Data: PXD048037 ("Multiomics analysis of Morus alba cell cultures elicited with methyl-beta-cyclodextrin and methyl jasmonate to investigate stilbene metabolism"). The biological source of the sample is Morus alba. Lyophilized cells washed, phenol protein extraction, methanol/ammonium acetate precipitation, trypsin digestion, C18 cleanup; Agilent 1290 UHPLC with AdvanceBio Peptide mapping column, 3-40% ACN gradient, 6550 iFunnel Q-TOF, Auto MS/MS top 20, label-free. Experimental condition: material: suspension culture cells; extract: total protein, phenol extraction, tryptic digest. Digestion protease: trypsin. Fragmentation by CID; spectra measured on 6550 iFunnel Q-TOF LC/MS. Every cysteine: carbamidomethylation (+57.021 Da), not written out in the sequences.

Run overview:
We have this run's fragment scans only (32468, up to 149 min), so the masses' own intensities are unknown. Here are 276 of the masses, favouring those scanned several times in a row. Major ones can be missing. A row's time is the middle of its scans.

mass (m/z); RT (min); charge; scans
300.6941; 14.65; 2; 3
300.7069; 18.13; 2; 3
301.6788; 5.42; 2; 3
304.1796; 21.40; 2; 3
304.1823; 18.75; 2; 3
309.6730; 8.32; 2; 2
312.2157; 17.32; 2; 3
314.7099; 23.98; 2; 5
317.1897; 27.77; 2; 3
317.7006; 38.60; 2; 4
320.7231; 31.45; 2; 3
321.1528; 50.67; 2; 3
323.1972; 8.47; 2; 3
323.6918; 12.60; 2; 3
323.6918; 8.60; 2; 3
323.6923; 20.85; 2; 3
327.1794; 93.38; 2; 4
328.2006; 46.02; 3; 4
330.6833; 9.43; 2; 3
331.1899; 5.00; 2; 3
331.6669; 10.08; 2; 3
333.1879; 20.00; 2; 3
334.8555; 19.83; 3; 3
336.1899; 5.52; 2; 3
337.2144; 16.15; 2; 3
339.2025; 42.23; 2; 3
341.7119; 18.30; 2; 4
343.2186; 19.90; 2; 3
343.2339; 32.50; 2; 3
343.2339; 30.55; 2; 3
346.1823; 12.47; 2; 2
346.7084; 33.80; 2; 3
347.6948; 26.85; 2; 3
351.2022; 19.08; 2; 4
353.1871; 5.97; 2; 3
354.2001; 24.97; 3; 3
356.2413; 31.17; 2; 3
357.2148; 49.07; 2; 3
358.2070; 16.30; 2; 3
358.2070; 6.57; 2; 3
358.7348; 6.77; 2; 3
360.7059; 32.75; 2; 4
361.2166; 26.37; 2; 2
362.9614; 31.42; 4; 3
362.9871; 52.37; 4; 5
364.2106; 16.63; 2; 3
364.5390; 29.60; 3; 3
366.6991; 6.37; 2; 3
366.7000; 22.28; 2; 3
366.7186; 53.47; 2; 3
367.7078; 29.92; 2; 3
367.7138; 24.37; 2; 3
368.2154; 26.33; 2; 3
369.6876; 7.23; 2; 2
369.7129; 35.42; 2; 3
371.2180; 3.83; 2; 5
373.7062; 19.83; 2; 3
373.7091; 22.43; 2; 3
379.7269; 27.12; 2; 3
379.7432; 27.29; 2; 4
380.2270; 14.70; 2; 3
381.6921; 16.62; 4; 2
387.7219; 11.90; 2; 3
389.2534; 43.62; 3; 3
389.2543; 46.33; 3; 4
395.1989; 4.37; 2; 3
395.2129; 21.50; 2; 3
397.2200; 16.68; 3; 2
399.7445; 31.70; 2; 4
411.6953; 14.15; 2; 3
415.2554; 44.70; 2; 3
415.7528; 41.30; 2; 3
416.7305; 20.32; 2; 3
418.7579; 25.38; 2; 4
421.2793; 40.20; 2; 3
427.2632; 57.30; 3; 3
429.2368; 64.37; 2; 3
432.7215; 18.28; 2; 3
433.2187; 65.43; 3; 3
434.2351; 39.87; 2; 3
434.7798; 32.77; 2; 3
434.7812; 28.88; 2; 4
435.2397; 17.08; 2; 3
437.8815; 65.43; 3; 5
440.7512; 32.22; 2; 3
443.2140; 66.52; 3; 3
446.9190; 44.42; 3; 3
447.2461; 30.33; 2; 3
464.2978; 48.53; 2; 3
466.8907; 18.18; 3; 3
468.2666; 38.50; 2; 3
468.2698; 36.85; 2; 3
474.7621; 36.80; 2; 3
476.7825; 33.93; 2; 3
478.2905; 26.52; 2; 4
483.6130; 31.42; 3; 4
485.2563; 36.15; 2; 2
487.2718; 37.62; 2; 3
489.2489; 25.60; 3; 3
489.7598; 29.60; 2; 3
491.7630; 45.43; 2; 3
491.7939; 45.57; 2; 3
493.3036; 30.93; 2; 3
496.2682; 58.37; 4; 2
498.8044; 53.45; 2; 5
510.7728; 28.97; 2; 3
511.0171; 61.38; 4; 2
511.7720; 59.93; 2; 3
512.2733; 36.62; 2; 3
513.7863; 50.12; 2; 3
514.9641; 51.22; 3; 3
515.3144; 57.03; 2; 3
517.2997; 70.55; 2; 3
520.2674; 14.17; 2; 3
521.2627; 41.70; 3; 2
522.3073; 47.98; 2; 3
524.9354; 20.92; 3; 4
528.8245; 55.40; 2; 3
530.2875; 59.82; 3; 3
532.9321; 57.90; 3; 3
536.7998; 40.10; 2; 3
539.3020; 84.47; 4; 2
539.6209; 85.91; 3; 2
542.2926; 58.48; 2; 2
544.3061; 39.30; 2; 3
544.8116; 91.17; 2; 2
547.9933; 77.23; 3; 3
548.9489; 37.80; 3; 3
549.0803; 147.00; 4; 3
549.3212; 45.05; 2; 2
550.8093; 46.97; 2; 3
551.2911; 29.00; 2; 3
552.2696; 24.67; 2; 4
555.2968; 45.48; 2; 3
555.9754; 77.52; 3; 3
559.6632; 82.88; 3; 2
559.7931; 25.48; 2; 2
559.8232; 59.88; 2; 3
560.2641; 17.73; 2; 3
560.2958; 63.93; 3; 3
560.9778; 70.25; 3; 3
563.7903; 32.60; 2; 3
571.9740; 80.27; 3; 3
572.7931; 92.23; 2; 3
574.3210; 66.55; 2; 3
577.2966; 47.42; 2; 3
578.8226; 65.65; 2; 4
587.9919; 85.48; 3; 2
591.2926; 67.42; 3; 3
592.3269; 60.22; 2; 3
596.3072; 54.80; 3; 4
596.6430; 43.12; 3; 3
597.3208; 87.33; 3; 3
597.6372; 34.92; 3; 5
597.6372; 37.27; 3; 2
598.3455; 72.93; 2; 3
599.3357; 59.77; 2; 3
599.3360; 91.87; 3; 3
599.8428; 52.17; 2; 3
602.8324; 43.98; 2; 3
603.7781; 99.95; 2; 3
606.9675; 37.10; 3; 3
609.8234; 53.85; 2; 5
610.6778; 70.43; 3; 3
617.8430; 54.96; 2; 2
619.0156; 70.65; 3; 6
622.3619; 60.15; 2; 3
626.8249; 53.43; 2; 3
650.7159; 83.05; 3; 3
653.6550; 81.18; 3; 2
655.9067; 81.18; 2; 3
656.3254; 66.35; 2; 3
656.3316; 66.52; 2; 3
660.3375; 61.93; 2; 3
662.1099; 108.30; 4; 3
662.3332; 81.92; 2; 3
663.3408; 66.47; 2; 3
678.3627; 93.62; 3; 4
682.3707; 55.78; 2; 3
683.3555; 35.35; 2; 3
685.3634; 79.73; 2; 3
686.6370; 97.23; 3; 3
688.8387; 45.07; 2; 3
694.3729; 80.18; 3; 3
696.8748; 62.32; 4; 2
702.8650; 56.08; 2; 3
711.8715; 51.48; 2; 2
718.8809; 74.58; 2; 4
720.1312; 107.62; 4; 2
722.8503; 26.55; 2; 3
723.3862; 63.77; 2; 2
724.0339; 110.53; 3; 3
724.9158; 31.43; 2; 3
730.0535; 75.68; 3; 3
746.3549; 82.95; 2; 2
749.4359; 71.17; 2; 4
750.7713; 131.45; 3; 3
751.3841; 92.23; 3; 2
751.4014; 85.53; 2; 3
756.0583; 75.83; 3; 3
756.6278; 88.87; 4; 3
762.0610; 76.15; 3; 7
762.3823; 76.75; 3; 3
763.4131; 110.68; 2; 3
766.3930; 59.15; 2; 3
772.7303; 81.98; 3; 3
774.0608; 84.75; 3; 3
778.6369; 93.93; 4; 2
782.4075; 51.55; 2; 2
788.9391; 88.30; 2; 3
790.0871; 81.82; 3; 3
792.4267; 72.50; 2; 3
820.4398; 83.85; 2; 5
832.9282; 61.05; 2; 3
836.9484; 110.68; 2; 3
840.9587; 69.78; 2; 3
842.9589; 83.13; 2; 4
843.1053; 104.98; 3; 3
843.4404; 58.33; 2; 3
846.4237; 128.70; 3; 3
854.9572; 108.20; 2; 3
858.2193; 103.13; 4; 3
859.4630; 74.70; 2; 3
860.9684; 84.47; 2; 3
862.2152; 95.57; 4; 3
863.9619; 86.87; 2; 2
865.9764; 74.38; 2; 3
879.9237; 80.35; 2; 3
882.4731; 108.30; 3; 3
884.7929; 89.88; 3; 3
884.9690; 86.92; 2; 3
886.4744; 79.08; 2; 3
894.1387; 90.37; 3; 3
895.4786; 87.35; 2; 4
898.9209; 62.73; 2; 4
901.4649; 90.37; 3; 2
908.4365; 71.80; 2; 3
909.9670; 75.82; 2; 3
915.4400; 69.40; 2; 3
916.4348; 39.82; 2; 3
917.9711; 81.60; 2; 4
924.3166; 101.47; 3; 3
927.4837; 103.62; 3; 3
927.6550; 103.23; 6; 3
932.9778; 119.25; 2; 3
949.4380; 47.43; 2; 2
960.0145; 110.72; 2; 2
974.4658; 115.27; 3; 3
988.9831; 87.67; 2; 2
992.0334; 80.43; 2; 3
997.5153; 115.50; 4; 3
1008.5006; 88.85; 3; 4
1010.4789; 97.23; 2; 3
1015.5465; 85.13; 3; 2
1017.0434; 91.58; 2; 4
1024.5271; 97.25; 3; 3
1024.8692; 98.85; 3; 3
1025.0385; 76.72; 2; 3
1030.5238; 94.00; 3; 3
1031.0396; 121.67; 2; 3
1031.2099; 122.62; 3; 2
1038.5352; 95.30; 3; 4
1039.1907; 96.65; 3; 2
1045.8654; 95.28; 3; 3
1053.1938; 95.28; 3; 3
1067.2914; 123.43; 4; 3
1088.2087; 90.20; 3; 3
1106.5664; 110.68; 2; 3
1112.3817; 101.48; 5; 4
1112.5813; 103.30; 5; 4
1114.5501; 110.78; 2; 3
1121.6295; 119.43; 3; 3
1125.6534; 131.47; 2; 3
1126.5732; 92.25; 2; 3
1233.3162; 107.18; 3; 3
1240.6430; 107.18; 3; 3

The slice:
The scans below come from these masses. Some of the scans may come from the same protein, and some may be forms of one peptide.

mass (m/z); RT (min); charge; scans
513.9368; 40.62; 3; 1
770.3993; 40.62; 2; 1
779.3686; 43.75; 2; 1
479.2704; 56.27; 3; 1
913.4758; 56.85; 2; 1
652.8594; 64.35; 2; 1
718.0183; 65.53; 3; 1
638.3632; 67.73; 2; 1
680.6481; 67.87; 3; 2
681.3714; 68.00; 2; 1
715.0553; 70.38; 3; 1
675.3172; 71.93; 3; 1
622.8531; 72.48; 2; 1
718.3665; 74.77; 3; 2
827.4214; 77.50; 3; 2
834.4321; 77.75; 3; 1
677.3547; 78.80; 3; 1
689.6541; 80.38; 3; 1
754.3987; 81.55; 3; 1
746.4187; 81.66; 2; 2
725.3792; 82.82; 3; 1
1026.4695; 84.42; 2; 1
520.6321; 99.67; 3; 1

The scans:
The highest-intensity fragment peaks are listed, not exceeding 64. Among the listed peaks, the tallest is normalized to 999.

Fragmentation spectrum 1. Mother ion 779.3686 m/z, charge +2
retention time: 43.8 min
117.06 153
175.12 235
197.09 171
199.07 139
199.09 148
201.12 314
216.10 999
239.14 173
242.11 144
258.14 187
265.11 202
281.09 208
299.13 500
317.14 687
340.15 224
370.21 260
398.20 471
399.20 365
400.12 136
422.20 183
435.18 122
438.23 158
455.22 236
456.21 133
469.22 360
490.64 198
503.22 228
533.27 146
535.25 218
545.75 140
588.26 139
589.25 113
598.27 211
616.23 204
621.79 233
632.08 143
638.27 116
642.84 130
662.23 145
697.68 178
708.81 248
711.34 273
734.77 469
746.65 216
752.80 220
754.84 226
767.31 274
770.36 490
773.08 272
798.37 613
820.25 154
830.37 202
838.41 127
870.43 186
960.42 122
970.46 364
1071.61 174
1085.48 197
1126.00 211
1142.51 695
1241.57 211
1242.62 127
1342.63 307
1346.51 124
Labelled peaks:
175.12	y1 +R
469.22	y3 +YM
598.27	y4 +E
711.34	y5 +L
798.37	y6 +S
970.46	y8 +TA
1085.48	y9 +D
1142.51	y10 +G
1241.57	y11 +V
1342.63	y12 +T
216.10	b2 +SQ
317.14	b3 +T
588.26	b6 +VGD
199.07	b2-NH3
398.20	b4-H2O
455.22	b5-H2O
456.21	b5-NH3
770.36	precursor-H2O++
201.12	internal-TV
258.14	internal-TVG
Matches: {"SQTVGDTASLEYMR": "99%"}
Protein: Heat shock protein 90 (L484_020019, W9SBQ7, Morus notabilis)

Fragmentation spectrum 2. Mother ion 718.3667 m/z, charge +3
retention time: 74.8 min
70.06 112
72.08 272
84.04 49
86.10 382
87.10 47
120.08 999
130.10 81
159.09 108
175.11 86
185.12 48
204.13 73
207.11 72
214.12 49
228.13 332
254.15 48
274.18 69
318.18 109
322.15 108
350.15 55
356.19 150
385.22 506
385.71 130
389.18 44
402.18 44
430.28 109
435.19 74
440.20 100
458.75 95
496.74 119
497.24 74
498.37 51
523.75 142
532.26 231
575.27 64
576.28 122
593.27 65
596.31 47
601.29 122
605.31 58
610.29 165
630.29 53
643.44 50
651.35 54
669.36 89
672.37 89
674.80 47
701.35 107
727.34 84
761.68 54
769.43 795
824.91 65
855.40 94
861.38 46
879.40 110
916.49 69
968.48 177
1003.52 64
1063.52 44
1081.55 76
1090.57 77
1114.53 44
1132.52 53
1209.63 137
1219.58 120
Labelled peaks:
274.18	y2 +VR
430.28	y4 +VG
672.37	y7 +GNA
769.43	y8 +P
385.22	y8++
916.49	y9 +F
458.75	y9++
1003.52	y10 +S
1090.57	y11 +S
350.15	b2 +WY
593.27	b5 +GSV
879.40	b8 +SAQ
1063.52	b10 +LA
575.27	b5-H2O
861.38	b8-H2O
1132.52	b11-H2O
1219.58	b12-H2O
322.15	a2
389.18	internal-SFPG
70.06	imm(P)
72.08	imm(V)
86.10	imm(L/I)
120.08	imm(F)
159.09	imm(W)
Matches: {"WYGSVSAQLASSFPGNAVGVR": "99%"}
Protein: Elongation factor 1-beta 1 (L484_022530, W9R533, Morus notabilis)
Likely also present: VQQLLQDFFNGK/2 at m/z 718.88, with y2 204.13, b2 228.13, y3 318.18, b3 356.19, y6 727.34, y7 855.40, y8 968.48, y10 1209.63

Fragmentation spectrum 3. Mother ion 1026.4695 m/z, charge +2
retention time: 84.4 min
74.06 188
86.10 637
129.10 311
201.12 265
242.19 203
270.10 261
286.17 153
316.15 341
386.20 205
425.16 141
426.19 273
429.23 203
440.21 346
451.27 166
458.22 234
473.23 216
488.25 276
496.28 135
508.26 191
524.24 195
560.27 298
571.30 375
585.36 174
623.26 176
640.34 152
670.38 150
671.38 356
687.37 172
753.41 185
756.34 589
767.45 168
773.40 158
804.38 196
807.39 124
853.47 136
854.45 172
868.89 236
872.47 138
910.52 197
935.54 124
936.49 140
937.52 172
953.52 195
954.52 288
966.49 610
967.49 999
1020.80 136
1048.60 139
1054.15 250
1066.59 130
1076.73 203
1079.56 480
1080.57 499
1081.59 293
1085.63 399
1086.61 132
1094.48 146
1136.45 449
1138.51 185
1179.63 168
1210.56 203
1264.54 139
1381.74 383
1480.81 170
Labelled peaks:
623.26	y5
1136.45	y9
1264.54	y10 +K
868.89	y14++
316.15	b3 +(+27.99)-SSI
429.23	b4 +L
560.27	b5 +M
129.10	y1-H2O
74.06	imm(T)
86.10	imm(L/I)
Matches: {"(+27.99)-SSILMDIKPWDDETDMK": "25%", "S(+27.99)SILMDIKPWDDETDMK": "5%", "SS(+27.99)ILMDIKPWDDETDMK": "5%"}
Localization is not certain.
Protein: Elongation factor 1-beta 1 (L484_022530, W9R533, Morus notabilis), if the peptide is right

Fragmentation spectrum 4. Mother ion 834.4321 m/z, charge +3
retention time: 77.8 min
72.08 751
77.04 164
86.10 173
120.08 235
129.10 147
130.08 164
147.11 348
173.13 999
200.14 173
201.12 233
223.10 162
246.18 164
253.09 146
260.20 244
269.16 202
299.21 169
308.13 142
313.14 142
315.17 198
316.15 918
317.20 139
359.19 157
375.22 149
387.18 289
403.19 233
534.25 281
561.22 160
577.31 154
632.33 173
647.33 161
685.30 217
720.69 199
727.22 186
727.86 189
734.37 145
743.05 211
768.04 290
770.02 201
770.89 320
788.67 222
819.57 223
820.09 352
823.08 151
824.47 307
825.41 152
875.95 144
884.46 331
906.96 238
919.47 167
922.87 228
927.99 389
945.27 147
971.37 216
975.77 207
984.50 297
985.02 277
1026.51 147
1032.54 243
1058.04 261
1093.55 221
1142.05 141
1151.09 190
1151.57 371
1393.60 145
Labelled peaks: no assignments
Matches: no peptide assigned

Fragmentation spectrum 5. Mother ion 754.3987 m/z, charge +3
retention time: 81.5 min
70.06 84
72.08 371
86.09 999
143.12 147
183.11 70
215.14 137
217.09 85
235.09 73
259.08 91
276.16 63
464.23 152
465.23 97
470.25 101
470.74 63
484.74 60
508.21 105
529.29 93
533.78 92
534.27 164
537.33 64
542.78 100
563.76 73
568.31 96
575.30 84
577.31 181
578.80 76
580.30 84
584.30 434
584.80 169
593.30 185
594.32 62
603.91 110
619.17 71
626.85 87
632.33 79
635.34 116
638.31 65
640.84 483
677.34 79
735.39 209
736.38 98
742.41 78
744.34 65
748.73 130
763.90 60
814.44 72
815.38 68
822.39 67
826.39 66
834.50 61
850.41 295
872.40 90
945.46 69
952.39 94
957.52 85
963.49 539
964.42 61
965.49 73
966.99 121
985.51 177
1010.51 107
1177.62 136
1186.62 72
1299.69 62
Labelled peaks:
276.16	y2 +TR
464.23	y4 +GM
577.31	y5 +I
735.39	y7 +TG
850.41	y8 +D
963.49	y9 +I
1177.62	y11 +TI
1010.51	y19++
815.38	b7
872.40	b8 +G
985.51	b9 +I
542.78	b10++ +V
593.30	b11++ +T
763.90	b14++ +IID
814.44	b15++ +T
945.46	y9-H2O
580.30	y11-H2O++
568.31	b5-H2O
484.74	b9-NH3++
533.78	b10-H2O++
534.27	b10-NH3++
584.30	b11-H2O++
584.80	b11-NH3++
640.84	b12-H2O++
748.73	precursor-NH3+++
215.14	internal-TI
72.08	imm(V)
86.09	imm(L/I)
Matches: {"IQTDKDNGIVTIIDTGIGMTR": "99%"}
Protein: Heat shock protein 90 (L484_020019, W9SBQ7, Morus notabilis)

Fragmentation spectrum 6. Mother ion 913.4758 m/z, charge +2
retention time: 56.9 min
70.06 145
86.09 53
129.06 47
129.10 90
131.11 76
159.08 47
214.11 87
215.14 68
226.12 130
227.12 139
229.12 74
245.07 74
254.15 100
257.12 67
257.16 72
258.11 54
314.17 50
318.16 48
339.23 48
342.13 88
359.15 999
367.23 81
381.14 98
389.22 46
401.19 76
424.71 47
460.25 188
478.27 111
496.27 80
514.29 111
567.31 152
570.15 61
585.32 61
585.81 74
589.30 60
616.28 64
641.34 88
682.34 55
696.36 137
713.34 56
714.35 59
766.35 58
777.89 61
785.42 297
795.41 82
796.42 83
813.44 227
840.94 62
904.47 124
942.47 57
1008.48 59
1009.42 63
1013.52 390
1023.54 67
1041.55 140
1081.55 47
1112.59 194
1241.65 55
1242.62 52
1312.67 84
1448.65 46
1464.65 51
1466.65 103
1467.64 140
Labelled peaks:
389.22	y4
460.25	y5 +A
589.30	y6 +E
785.42	y8 +PV
1013.52	y10 +VE
1112.59	y11 +V
1241.65	y12 +E
1312.67	y13 +A
777.89	y15++ +LE
514.29	b5
585.32	b6 +A
813.44	b8 +EV
1041.55	b10 +VE
257.16	y2-H2O
254.15	b3-H2O
367.23	b4-H2O
567.31	b6-H2O
696.36	b7-H2O
795.41	b8-H2O
1023.54	b10-H2O
904.47	precursor-H2O++
159.08	internal-GT
215.14	internal-TL
229.12	internal-EV
70.06	imm(P)
86.09	imm(L/I)
796.42	b8-H2O isotope
Matches: {"LGTLEAEVVEPVEAGGQK": "90%"}
Protein: Heat shock protein 90 (L484_020019, W9SBQ7, Morus notabilis)

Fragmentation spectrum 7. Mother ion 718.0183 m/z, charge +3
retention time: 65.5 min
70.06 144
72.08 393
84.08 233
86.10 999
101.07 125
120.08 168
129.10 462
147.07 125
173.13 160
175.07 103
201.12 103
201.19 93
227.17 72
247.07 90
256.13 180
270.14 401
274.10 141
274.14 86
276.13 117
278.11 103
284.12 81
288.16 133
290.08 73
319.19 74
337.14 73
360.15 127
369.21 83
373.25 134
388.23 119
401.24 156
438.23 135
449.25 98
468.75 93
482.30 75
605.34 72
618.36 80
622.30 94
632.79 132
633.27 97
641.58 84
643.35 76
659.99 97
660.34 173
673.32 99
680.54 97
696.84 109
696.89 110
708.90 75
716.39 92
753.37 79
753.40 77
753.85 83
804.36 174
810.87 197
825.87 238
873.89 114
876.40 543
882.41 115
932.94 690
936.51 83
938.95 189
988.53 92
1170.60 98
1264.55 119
Labelled peaks:
1264.55	y10
632.79	y10++
696.84	y11++ +K
753.37	y12++ +I
810.87	y13++ +D
876.40	y14++ +M
932.94	y15++ +L
659.99	y16+++ +I
175.07	b2 +SS
288.16	b3 +I
401.24	b4 +L
873.89	b15++
129.10	y1-H2O
270.14	b3-H2O
147.07	a2
360.15	internal-LMD
70.06	imm(P)
84.08	imm(K-NH3)
86.10	imm(L/I)
Matches: {"SSILMDIKPWDDETDMKK": "90%"}
Protein: Elongation factor 1-beta 1 (L484_022530, W9R533, Morus notabilis)

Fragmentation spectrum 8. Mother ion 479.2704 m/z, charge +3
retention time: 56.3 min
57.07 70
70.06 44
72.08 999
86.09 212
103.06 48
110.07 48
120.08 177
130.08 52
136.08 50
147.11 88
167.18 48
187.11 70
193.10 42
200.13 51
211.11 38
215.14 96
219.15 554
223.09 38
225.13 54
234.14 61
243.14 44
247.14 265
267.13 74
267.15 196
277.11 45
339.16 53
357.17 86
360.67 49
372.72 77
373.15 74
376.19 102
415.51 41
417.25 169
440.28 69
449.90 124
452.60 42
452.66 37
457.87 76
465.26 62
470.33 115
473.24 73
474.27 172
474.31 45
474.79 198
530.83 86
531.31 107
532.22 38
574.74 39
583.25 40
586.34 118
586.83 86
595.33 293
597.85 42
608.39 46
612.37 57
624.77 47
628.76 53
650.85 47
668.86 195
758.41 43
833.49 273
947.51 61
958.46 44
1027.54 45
Labelled peaks:
147.11	y1 +K
470.33	y4 +PII
833.49	y7 +PEH
417.25	y7++
474.27	y8++ +N
595.33	y10++ +EI
668.86	y11++ +F
247.14	b2 +VF
376.19	b3 +E
465.26	y8-H2O++
586.83	y10-NH3++
219.15	a2
357.17	internal-EIN
70.06	imm(P)
72.08	imm(V)
86.09	imm(L/I)
110.07	imm(H)
120.08	imm(F)
Matches: {"VFEINPEHPIIK": "99%"}
Protein: Heat shock protein 90 (L484_020019, W9SBQ7, Morus notabilis)

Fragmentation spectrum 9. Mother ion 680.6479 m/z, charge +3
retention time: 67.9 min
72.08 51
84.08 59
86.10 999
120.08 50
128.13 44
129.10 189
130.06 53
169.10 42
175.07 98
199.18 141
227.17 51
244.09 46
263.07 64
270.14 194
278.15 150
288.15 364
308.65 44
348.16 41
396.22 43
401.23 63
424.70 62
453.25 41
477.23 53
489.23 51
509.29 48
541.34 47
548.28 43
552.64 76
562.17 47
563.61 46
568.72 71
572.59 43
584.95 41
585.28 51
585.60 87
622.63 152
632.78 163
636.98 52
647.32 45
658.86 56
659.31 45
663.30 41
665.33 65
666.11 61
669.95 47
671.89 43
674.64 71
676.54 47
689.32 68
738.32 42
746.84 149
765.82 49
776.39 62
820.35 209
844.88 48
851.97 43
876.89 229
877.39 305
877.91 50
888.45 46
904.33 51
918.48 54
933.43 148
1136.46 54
Relative to scan 7, this peptide measures about 112.11 Da lighter. The peaks in common include scan 7's b2, b3 and b4. Shifted by that mass, divided by the ion's charge: scan 7's y14++ to 820.35 (y13++ here), y15++ to 876.89 (y14++ here).
Labelled peaks:
278.15	y2 +MK
1136.46	y9
632.78	y10++ +K
689.32	y11++ +I
746.84	y12++ +D
820.35	y13++ +M(+15.99)
876.89	y14++ +L
933.43	y15++ +I
175.07	b2 +SS
288.15	b3 +I
401.23	b4 +L
548.28	b5 +M(+15.99)
663.30	b6 +D
776.39	b7 +I
129.10	y1-H2O
738.32	y12-NH3++
270.14	b3-H2O
674.64	precursor-H2O+++
199.18	internal-IL-CO
227.17	internal-IL
263.07	internal-M(+15.99)D
86.10	imm(L/I)
877.39	y14++ isotope
Matches: {"SSILM(+15.99)DIKPWDDETDMK": "99%"}
Protein: Elongation factor 1-beta 1 (L484_022530, W9R533, Morus notabilis)

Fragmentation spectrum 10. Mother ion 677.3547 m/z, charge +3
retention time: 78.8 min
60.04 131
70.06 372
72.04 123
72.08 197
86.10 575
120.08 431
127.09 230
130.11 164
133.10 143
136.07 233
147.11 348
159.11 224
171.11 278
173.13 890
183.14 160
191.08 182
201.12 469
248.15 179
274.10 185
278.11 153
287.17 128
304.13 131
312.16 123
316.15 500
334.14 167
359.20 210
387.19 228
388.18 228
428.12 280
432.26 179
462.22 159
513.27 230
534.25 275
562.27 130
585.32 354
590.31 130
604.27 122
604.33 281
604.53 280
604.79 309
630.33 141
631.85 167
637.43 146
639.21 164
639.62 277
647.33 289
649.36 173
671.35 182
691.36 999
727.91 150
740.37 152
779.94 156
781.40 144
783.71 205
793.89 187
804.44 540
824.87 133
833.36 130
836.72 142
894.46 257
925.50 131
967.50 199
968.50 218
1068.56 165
Labelled peaks: no assignments
Matches: unassigned

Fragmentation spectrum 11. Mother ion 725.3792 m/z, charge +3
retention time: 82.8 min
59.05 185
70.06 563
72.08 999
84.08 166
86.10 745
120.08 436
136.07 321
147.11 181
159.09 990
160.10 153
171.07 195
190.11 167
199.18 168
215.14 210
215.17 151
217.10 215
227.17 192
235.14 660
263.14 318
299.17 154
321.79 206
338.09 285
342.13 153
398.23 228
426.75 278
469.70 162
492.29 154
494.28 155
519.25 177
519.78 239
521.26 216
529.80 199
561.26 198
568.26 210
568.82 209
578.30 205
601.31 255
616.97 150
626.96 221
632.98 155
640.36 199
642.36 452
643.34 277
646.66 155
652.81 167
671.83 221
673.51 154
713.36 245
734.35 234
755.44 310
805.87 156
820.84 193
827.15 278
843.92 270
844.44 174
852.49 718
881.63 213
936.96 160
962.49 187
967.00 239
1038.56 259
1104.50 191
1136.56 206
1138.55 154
Labelled peaks:
147.11	y1 +K
642.36	y6
755.44	y7 +L
852.49	y8 +P
426.75	y8++
1038.56	y9 +W
1136.56	b10
494.28	internal-WPLP
70.06	imm(P)
72.08	imm(V)
86.10	imm(L/I)
136.07	imm(Y)
159.09	imm(W)
160.10	imm(W) isotope
Matches: {"EIVQGPYEVVWPLPANVNK, carrying a sodium ion in place of a proton (+21.982 Da) at an undetermined site": "40%"}
Protein: SHSP domain-containing protein (L484_020098, W9RLQ2, Morus notabilis), if the peptide is right

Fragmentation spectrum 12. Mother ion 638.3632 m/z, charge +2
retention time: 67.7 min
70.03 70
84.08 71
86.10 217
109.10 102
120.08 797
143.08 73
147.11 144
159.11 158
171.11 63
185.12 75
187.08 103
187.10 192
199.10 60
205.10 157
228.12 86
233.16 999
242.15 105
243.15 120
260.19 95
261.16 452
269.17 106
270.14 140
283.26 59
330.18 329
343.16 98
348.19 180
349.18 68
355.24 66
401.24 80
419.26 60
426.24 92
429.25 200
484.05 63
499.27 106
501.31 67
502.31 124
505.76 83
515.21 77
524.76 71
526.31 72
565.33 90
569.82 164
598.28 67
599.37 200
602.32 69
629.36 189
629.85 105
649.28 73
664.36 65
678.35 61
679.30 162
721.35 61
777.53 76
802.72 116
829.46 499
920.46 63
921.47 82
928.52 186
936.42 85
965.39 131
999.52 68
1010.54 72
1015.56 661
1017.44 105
Labelled peaks:
599.37	y5
829.46	y7 +TE
928.52	y8 +V
1015.56	y9 +S
261.16	b2 +FL
348.19	b3 +S
499.27	y9-H2O++
330.18	b3-H2O
429.25	b4-H2O
233.16	a2
629.36	precursor-H2O++
629.85	precursor-NH3++
86.10	imm(L/I)
120.08	imm(F)
Matches: {"FLSVTEPELLK": "90%"}
Protein: Heat shock protein 90 (L484_020019, W9SBQ7, Morus notabilis)

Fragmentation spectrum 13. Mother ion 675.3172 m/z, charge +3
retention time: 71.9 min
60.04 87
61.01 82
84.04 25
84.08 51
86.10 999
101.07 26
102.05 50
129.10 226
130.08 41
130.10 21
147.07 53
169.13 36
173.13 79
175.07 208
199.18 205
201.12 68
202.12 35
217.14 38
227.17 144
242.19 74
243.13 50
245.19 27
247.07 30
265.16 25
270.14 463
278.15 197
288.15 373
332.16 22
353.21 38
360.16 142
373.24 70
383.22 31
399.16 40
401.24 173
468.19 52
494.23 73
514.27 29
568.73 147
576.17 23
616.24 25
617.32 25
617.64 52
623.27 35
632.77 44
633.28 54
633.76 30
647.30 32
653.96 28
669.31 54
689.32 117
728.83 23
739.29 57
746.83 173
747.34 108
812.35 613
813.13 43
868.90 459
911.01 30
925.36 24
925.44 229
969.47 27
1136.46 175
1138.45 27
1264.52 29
Relative to scan 9, the neutral mass is about 15.99 Da lighter. Recurring here: that scan's b2, b3, b4, y2, y9, y10++, y11++ and y12++. Moved by the same mass, divided by the ion's charge: scan 9's y13++ to 812.35, y14++ to 868.90, y15++ to 925.44.
Labelled peaks:
278.15	y2 +MK
494.23	y4 +TD
623.27	y5 +E
1136.46	y9
568.73	y9++
632.77	y10++ +K
689.32	y11++ +I
746.83	y12++ +D
812.35	y13++ +M
868.90	y14++ +L
925.44	y15++ +I
175.07	b2 +SS
288.15	b3 +I
401.24	b4 +L
129.10	y1-H2O
270.14	b3-H2O
383.22	b4-H2O
514.27	b5-H2O
60.04	a1
147.07	a2
669.31	precursor-H2O+++
173.13	internal-SI-CO
199.18	internal-IL-CO
201.12	internal-SI
227.17	internal-IL
247.07	internal-MD
360.16	internal-LMD
399.16	internal-PWD
84.04	imm(E-H2O)
84.08	imm(K-NH3)
86.10	imm(L/I)
102.05	imm(E)
Matches: {"SSILMDIKPWDDETDMK": "99%"}
Protein: Elongation factor 1-beta 1 (L484_022530, W9R533, Morus notabilis)

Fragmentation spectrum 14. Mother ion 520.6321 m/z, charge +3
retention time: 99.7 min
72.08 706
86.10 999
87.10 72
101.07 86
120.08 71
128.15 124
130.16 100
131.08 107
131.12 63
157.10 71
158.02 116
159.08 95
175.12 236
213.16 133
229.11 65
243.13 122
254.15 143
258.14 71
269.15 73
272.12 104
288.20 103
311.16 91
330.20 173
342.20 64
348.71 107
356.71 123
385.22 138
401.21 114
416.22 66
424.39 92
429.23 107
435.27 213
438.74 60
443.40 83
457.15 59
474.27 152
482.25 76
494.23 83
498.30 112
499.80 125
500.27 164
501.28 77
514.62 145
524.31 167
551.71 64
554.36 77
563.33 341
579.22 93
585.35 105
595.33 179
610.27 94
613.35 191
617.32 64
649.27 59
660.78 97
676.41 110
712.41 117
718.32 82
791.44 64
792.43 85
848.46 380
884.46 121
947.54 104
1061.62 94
Labelled peaks:
175.12	y1 +R
288.20	y2 +L
435.27	y3 +F
563.33	y4 +Q
676.41	y5 +L
791.44	y6 +D
848.46	y7 +G
947.54	y8 +V
474.27	y8++
159.08	b2 +AS
401.21	b4 +LE
500.27	b5 +V
613.35	b6 +L
884.46	b9 +VGD
330.20	y5-NH3++
416.22	y7-NH3++
254.15	b3-H2O
482.25	b5-H2O
131.08	a2
514.62	precursor-H2O+++
213.16	internal-VL
243.13	internal-LE
342.20	internal-LEV
72.08	imm(V)
86.10	imm(L/I)
101.07	imm(Q)
Matches: {"ASLEVLVGDLQFLR": "99%"}
Protein: Prefoldin subunit 3 (L484_002785, W9RUV8, Morus notabilis)

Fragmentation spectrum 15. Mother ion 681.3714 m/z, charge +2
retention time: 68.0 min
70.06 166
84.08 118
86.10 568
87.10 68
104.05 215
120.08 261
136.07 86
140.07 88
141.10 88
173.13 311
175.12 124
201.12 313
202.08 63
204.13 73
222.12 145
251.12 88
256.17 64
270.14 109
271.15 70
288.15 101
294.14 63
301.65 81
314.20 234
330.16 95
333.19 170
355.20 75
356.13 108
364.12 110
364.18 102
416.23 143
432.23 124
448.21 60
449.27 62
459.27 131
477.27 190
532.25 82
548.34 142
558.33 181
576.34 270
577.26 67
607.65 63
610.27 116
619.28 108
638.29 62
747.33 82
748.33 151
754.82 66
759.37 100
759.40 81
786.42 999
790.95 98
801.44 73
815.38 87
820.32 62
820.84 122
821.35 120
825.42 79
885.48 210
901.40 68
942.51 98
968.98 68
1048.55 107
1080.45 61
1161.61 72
Labelled peaks:
204.13	y2 +GK
432.23	y4 +PM
786.42	y8
885.48	y9 +V
1048.55	y10 +Y
1161.61	y11 +L
201.12	b2 +SI
314.20	b3 +L
477.27	b4 +Y
576.34	b5 +V
558.33	b5-H2O
173.13	a2
548.34	a5
70.06	imm(P)
86.10	imm(L/I)
104.05	imm(M)
136.07	imm(Y)
87.10	imm(L/I) isotope
Matches: {"SILYVPAVSPMGK": "90%"}
Protein: Heat shock protein 90 (L484_020019, W9SBQ7, Morus notabilis)

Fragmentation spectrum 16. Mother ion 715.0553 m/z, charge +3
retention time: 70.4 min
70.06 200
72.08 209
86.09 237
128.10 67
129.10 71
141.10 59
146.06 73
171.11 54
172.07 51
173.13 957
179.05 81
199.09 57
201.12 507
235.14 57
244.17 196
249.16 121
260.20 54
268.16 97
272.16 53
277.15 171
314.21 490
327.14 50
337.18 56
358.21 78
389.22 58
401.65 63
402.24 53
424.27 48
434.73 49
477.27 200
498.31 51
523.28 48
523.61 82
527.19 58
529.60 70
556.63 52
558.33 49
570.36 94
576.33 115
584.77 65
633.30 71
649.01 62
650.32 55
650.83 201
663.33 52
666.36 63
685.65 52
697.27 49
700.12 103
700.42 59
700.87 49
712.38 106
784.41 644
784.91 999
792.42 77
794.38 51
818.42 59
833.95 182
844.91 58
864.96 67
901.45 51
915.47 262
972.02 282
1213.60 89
Against scan 15, this peptide measures about 781.42 Da heavier. The peaks in common include that scan's b2, b3, b4 and b5.
Labelled peaks:
244.17	y2 +PK
358.21	y3 +N
570.36	y5 +IV
650.83	y12++
784.41	y15++ +PAV
833.95	y16++ +V
915.47	y17++ +Y
972.02	y18++ +L
201.12	b2 +SI
314.21	b3 +L
477.27	b4 +Y
576.33	b5 +V
129.10	y1-H2O
558.33	b5-H2O
173.13	a2
249.16	internal-LY-CO
277.15	internal-LY
70.06	imm(P)
72.08	imm(V)
86.09	imm(L/I)
Matches: {"SILYVPAVSPMGKDDIVNPK": "90%"}
Protein: Heat shock protein 90 (L484_020019, W9SBQ7, Morus notabilis)

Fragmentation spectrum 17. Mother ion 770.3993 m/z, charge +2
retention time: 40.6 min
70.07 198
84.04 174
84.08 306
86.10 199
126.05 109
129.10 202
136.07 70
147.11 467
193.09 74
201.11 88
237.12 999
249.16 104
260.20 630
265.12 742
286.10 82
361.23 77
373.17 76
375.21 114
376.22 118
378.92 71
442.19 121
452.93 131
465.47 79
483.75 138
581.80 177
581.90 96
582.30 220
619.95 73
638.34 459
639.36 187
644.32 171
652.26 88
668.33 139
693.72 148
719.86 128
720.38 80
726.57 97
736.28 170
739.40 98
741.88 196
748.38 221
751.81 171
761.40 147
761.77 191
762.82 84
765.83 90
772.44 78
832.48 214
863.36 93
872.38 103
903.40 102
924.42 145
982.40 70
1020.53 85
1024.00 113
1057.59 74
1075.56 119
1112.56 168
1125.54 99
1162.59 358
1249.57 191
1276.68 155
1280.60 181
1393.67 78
Labelled peaks:
147.11	y1 +K
260.20	y2 +I
375.21	y3 +D
832.48	y7
1075.56	y10 +GDA
1162.59	y11 +S
581.80	y11++
638.34	y12++ +I
719.86	y13++ +Y
265.12	b2 +TY
1280.60	b12
1393.67	b13 +I
237.12	a2
761.40	precursor-H2O++
84.08	imm(K-NH3)
86.10	imm(L/I)
136.07	imm(Y)
582.30	y11++ isotope
Matches: {"TYISGDALTKDDIK": "99%"}
Protein: Elongation factor 1-beta 1 (L484_022530, W9R533, Morus notabilis)

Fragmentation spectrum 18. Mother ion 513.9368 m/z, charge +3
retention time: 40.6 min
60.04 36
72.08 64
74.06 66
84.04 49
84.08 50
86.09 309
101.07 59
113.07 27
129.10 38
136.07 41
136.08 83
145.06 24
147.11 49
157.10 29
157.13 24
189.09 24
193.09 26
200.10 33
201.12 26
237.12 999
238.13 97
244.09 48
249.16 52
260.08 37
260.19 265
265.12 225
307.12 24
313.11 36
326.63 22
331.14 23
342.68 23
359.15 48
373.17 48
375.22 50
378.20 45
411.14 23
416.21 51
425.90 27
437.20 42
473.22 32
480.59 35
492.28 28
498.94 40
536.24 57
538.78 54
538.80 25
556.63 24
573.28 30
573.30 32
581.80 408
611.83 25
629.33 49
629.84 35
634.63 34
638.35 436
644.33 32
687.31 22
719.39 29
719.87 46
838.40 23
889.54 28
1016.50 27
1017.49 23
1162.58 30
Same neutral mass as scan 17, at another charge and at about the same time. Shared peaks include scan 17's b2, y1, y2, y3, y11, y11++, y12++ and y13++.
Labelled peaks:
147.11	y1 +K
260.19	y2 +I
375.22	y3 +D
719.39	y6 +TKD
1162.58	y11
581.80	y11++
638.35	y12++ +I
425.90	y12+++
719.87	y13++ +Y
265.12	b2 +TY
378.20	b3 +I
129.10	y1-H2O
473.22	y4-NH3
573.28	y11-NH3++
629.33	y12-H2O++
237.12	a2
145.06	internal-SG
260.08	internal-SGD
359.15	internal-KDD
373.17	internal-ISGD
60.04	imm(S)
84.08	imm(K-NH3)
86.09	imm(L/I)
136.08	imm(Y)
Matches: {"TYISGDALTKDDIK": "99%"}
Protein: Elongation factor 1-beta 1 (L484_022530, W9R533, Morus notabilis)

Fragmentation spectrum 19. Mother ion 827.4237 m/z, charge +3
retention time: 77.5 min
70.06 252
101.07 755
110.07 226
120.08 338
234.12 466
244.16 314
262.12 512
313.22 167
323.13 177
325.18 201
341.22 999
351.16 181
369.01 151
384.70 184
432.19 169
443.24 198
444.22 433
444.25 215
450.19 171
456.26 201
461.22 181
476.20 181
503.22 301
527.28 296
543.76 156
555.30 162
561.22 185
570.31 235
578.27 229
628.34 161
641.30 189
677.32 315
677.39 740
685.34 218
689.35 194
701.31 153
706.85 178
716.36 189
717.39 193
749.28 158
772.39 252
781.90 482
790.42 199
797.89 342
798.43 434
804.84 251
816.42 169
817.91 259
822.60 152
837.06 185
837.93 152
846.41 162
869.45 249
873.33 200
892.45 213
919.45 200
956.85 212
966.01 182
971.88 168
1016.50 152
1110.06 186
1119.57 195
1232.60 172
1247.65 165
Labelled peaks:
244.16	y2 +PK
341.22	y3 +P
527.28	y5 +AD
685.34	y7 +SA
798.43	y8 +L
869.45	y9 +A
1119.57	y11 +SY
781.90	y15++
1110.06	y22++
262.12	b2 +NF
450.19	b4 +ST
677.32	b7 +AGV
790.42	b8 +I
432.19	b4-H2O
503.22	b5-H2O
561.22	b6-NH3
772.39	b8-H2O
234.12	a2
444.22	internal-QPAF
70.06	imm(P)
101.07	imm(Q)
120.08	imm(F)
Matches: {"NFSTAGVIQPAFQSYALSAADPPK": "90%"}
Protein: SHSP domain-containing protein (L484_020098, W9RLQ2, Morus notabilis)

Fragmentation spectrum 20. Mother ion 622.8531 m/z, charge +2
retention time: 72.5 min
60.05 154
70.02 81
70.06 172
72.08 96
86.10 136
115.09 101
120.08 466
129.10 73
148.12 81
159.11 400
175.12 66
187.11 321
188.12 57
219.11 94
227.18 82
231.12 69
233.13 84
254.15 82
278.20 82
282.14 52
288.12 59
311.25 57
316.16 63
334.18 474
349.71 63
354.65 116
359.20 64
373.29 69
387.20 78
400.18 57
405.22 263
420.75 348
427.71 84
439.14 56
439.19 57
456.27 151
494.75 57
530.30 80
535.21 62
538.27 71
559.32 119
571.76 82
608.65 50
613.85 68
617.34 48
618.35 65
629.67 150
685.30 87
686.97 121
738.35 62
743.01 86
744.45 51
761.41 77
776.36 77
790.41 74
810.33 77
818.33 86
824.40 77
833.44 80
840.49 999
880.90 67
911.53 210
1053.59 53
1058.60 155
Labelled peaks:
175.12	y1 +R
559.32	y5
840.49	y8 +PAL
420.75	y8++
911.53	y9 +A
456.27	y9++
1058.60	y10 +F
187.11	b2 +SV
334.18	b3 +F
405.22	b4 +A
316.16	b3-H2O
387.20	b4-H2O
159.11	a2
613.85	precursor-H2O++
70.06	imm(P)
86.10	imm(L/I)
120.08	imm(F)
Matches: {"SVFAPALAEALR": "90%"}
Protein: Calcium homeostasis endoplasmic reticulum protein (L484_019861, W9SK86, Morus notabilis)

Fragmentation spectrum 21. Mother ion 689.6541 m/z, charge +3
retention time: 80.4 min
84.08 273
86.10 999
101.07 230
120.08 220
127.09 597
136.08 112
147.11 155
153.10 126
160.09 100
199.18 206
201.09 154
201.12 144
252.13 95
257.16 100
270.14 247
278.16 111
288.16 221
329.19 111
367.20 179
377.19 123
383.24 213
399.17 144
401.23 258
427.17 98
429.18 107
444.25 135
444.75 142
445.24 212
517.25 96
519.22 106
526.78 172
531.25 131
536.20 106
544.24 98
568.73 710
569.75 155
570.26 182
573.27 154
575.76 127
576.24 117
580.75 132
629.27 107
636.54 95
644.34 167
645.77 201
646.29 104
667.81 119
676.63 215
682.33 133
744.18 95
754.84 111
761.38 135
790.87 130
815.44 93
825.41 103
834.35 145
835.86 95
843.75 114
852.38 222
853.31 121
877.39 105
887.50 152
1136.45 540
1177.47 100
Labelled peaks:
147.11	y1 +K
278.16	y2 +M
853.31	y7
427.17	y7++
1136.45	y9 +PW
568.73	y9++
288.16	b3 +SSI
401.23	b4 +L
645.77	y10-NH3++
270.14	b3-H2O
399.17	internal-PWD
570.26	internal-K(+43.01)PWD
86.10	imm(L/I)
Matches: {"SSILMDIK(+43.01)PWDDETDMK": "40%"}
Protein: Elongation factor 1-beta 1 (L484_022530, W9R533, Morus notabilis), if the peptide is right

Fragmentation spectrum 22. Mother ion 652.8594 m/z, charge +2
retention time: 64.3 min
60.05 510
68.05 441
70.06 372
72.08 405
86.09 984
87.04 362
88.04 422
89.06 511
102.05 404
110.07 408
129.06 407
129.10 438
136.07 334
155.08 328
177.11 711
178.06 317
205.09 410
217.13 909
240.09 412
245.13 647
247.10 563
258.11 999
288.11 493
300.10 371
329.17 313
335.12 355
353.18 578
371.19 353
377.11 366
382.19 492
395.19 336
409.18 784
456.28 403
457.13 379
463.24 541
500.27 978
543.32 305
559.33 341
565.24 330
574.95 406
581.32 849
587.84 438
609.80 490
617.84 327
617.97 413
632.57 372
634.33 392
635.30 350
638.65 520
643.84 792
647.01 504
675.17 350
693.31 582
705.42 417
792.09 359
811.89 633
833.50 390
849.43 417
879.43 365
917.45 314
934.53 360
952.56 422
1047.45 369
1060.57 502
Labelled peaks:
705.42	y6
934.53	y8 +TQ
258.11	b2 +EQ
371.19	b3 +L
129.10	y1-H2O
240.09	b2-H2O
353.18	b3-H2O
102.05	a1
72.08	imm(V)
86.09	imm(L/I)
Matches: {"EQLTQLVQFAK": "90%"}
Protein: LL-diaminopimelate aminotransferase (L484_002210, W9S1R0, Morus notabilis)

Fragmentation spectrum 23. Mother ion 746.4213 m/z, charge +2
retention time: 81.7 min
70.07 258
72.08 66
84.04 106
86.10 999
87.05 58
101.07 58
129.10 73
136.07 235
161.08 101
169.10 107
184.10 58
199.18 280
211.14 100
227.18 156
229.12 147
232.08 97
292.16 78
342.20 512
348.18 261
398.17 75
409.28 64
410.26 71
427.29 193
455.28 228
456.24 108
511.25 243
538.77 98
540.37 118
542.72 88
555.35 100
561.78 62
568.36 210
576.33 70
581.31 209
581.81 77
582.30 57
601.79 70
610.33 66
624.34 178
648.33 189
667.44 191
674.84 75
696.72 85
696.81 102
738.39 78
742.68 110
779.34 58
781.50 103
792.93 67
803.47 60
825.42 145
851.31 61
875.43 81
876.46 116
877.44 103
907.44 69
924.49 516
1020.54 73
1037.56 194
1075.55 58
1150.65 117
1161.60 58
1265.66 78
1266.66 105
Labelled peaks:
348.18	y3 +SNK
511.25	y4 +Y
624.34	y5 +L
825.42	y7 +NS
924.49	y8 +V
1037.56	y9 +I
1150.65	y10 +L
1265.66	y11 +D
227.18	b2 +LL
342.20	b3 +D
455.28	b4 +L
568.36	b5 +I
667.44	b6 +V
781.50	b7 +N
129.10	y1-H2O
907.44	y8-NH3
1020.54	y9-NH3
199.18	a2
427.29	a4
229.12	internal-LD
72.08	imm(V)
86.10	imm(L/I)
87.05	imm(N)
136.07	imm(Y)
1266.66	y11 isotope
Matches: {"LLDLIVNSLYSNK": "99%"}
Protein: Heat shock protein 90 (L484_020019, W9SBQ7, Morus notabilis)

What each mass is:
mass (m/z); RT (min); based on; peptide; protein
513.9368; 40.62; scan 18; TYISGDALTKDDIK; Elongation factor 1-beta 1 (W9R533)
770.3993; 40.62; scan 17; TYISGDALTKDDIK; Elongation factor 1-beta 1 (W9R533)
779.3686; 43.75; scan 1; SQTVGDTASLEYMR; Heat shock protein 90 (W9SBQ7)
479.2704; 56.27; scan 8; VFEINPEHPIIK; Heat shock protein 90 (W9SBQ7)
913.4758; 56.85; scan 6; LGTLEAEVVEPVEAGGQK; Heat shock protein 90 (W9SBQ7)
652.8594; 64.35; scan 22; EQLTQLVQFAK; LL-diaminopimelate aminotransferase (W9S1R0)
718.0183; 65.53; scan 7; SSILMDIKPWDDETDMKK; Elongation factor 1-beta 1 (W9R533)
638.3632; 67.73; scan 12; FLSVTEPELLK; Heat shock protein 90 (W9SBQ7)
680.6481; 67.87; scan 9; SSILM(+15.99)DIKPWDDETDMK; Elongation factor 1-beta 1 (W9R533)
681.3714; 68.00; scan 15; SILYVPAVSPMGK; Heat shock protein 90 (W9SBQ7)
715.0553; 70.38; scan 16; SILYVPAVSPMGKDDIVNPK; Heat shock protein 90 (W9SBQ7)
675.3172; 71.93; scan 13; SSILMDIKPWDDETDMK; Elongation factor 1-beta 1 (W9R533)
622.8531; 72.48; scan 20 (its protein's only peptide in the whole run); SVFAPALAEALR; Calcium homeostasis endoplasmic reticulum protein (W9SK86) (rests on one peptide)
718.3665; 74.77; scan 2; WYGSVSAQLASSFPGNAVGVR; Elongation factor 1-beta 1 (W9R533)
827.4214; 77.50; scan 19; NFSTAGVIQPAFQSYALSAADPPK; SHSP domain-containing protein (W9RLQ2)
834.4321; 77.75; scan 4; unlabelled; -
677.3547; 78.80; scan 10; unlabelled; -
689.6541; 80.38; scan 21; SSILMDIK(+43.01)PWDDETDMK (only a guess); Elongation factor 1-beta 1 (W9R533), if the peptide is right
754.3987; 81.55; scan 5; IQTDKDNGIVTIIDTGIGMTR; Heat shock protein 90 (W9SBQ7)
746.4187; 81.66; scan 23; LLDLIVNSLYSNK; Heat shock protein 90 (W9SBQ7)
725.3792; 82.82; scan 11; EIVQGPYEVVWPLPANVNK, carrying a sodium ion in place of a proton (+21.982 Da) at an undetermined site (only a guess); SHSP domain-containing protein (W9RLQ2), if the peptide is right
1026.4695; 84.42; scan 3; (+27.99)-SSILMDIKPWDDETDMK (only a guess); Elongation factor 1-beta 1 (W9R533), if the peptide is right
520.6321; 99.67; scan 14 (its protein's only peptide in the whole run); ASLEVLVGDLQFLR; Prefoldin subunit 3 (W9RUV8) (rests on one peptide)

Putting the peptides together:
- Scans 1, 5, 6, 8, 12, 15, 16 and 23: 8 peptides of Heat shock protein 90 (L484_020019, W9SBQ7, Morus notabilis). These scans cover residues 104-116, 136-146, 155-175, 399-418, 678-691, 695-706 and 778-795 of its 795 residues.
- Scans 2, 7, 9, 13, 17 and 18: 4 peptides of Elongation factor 1-beta 1 (L484_022530, W9R533, Morus notabilis). These scans cover residues 25-38, 57-77 and 134-151 of its 222 residues. Scans 3 and 21 may belong here too.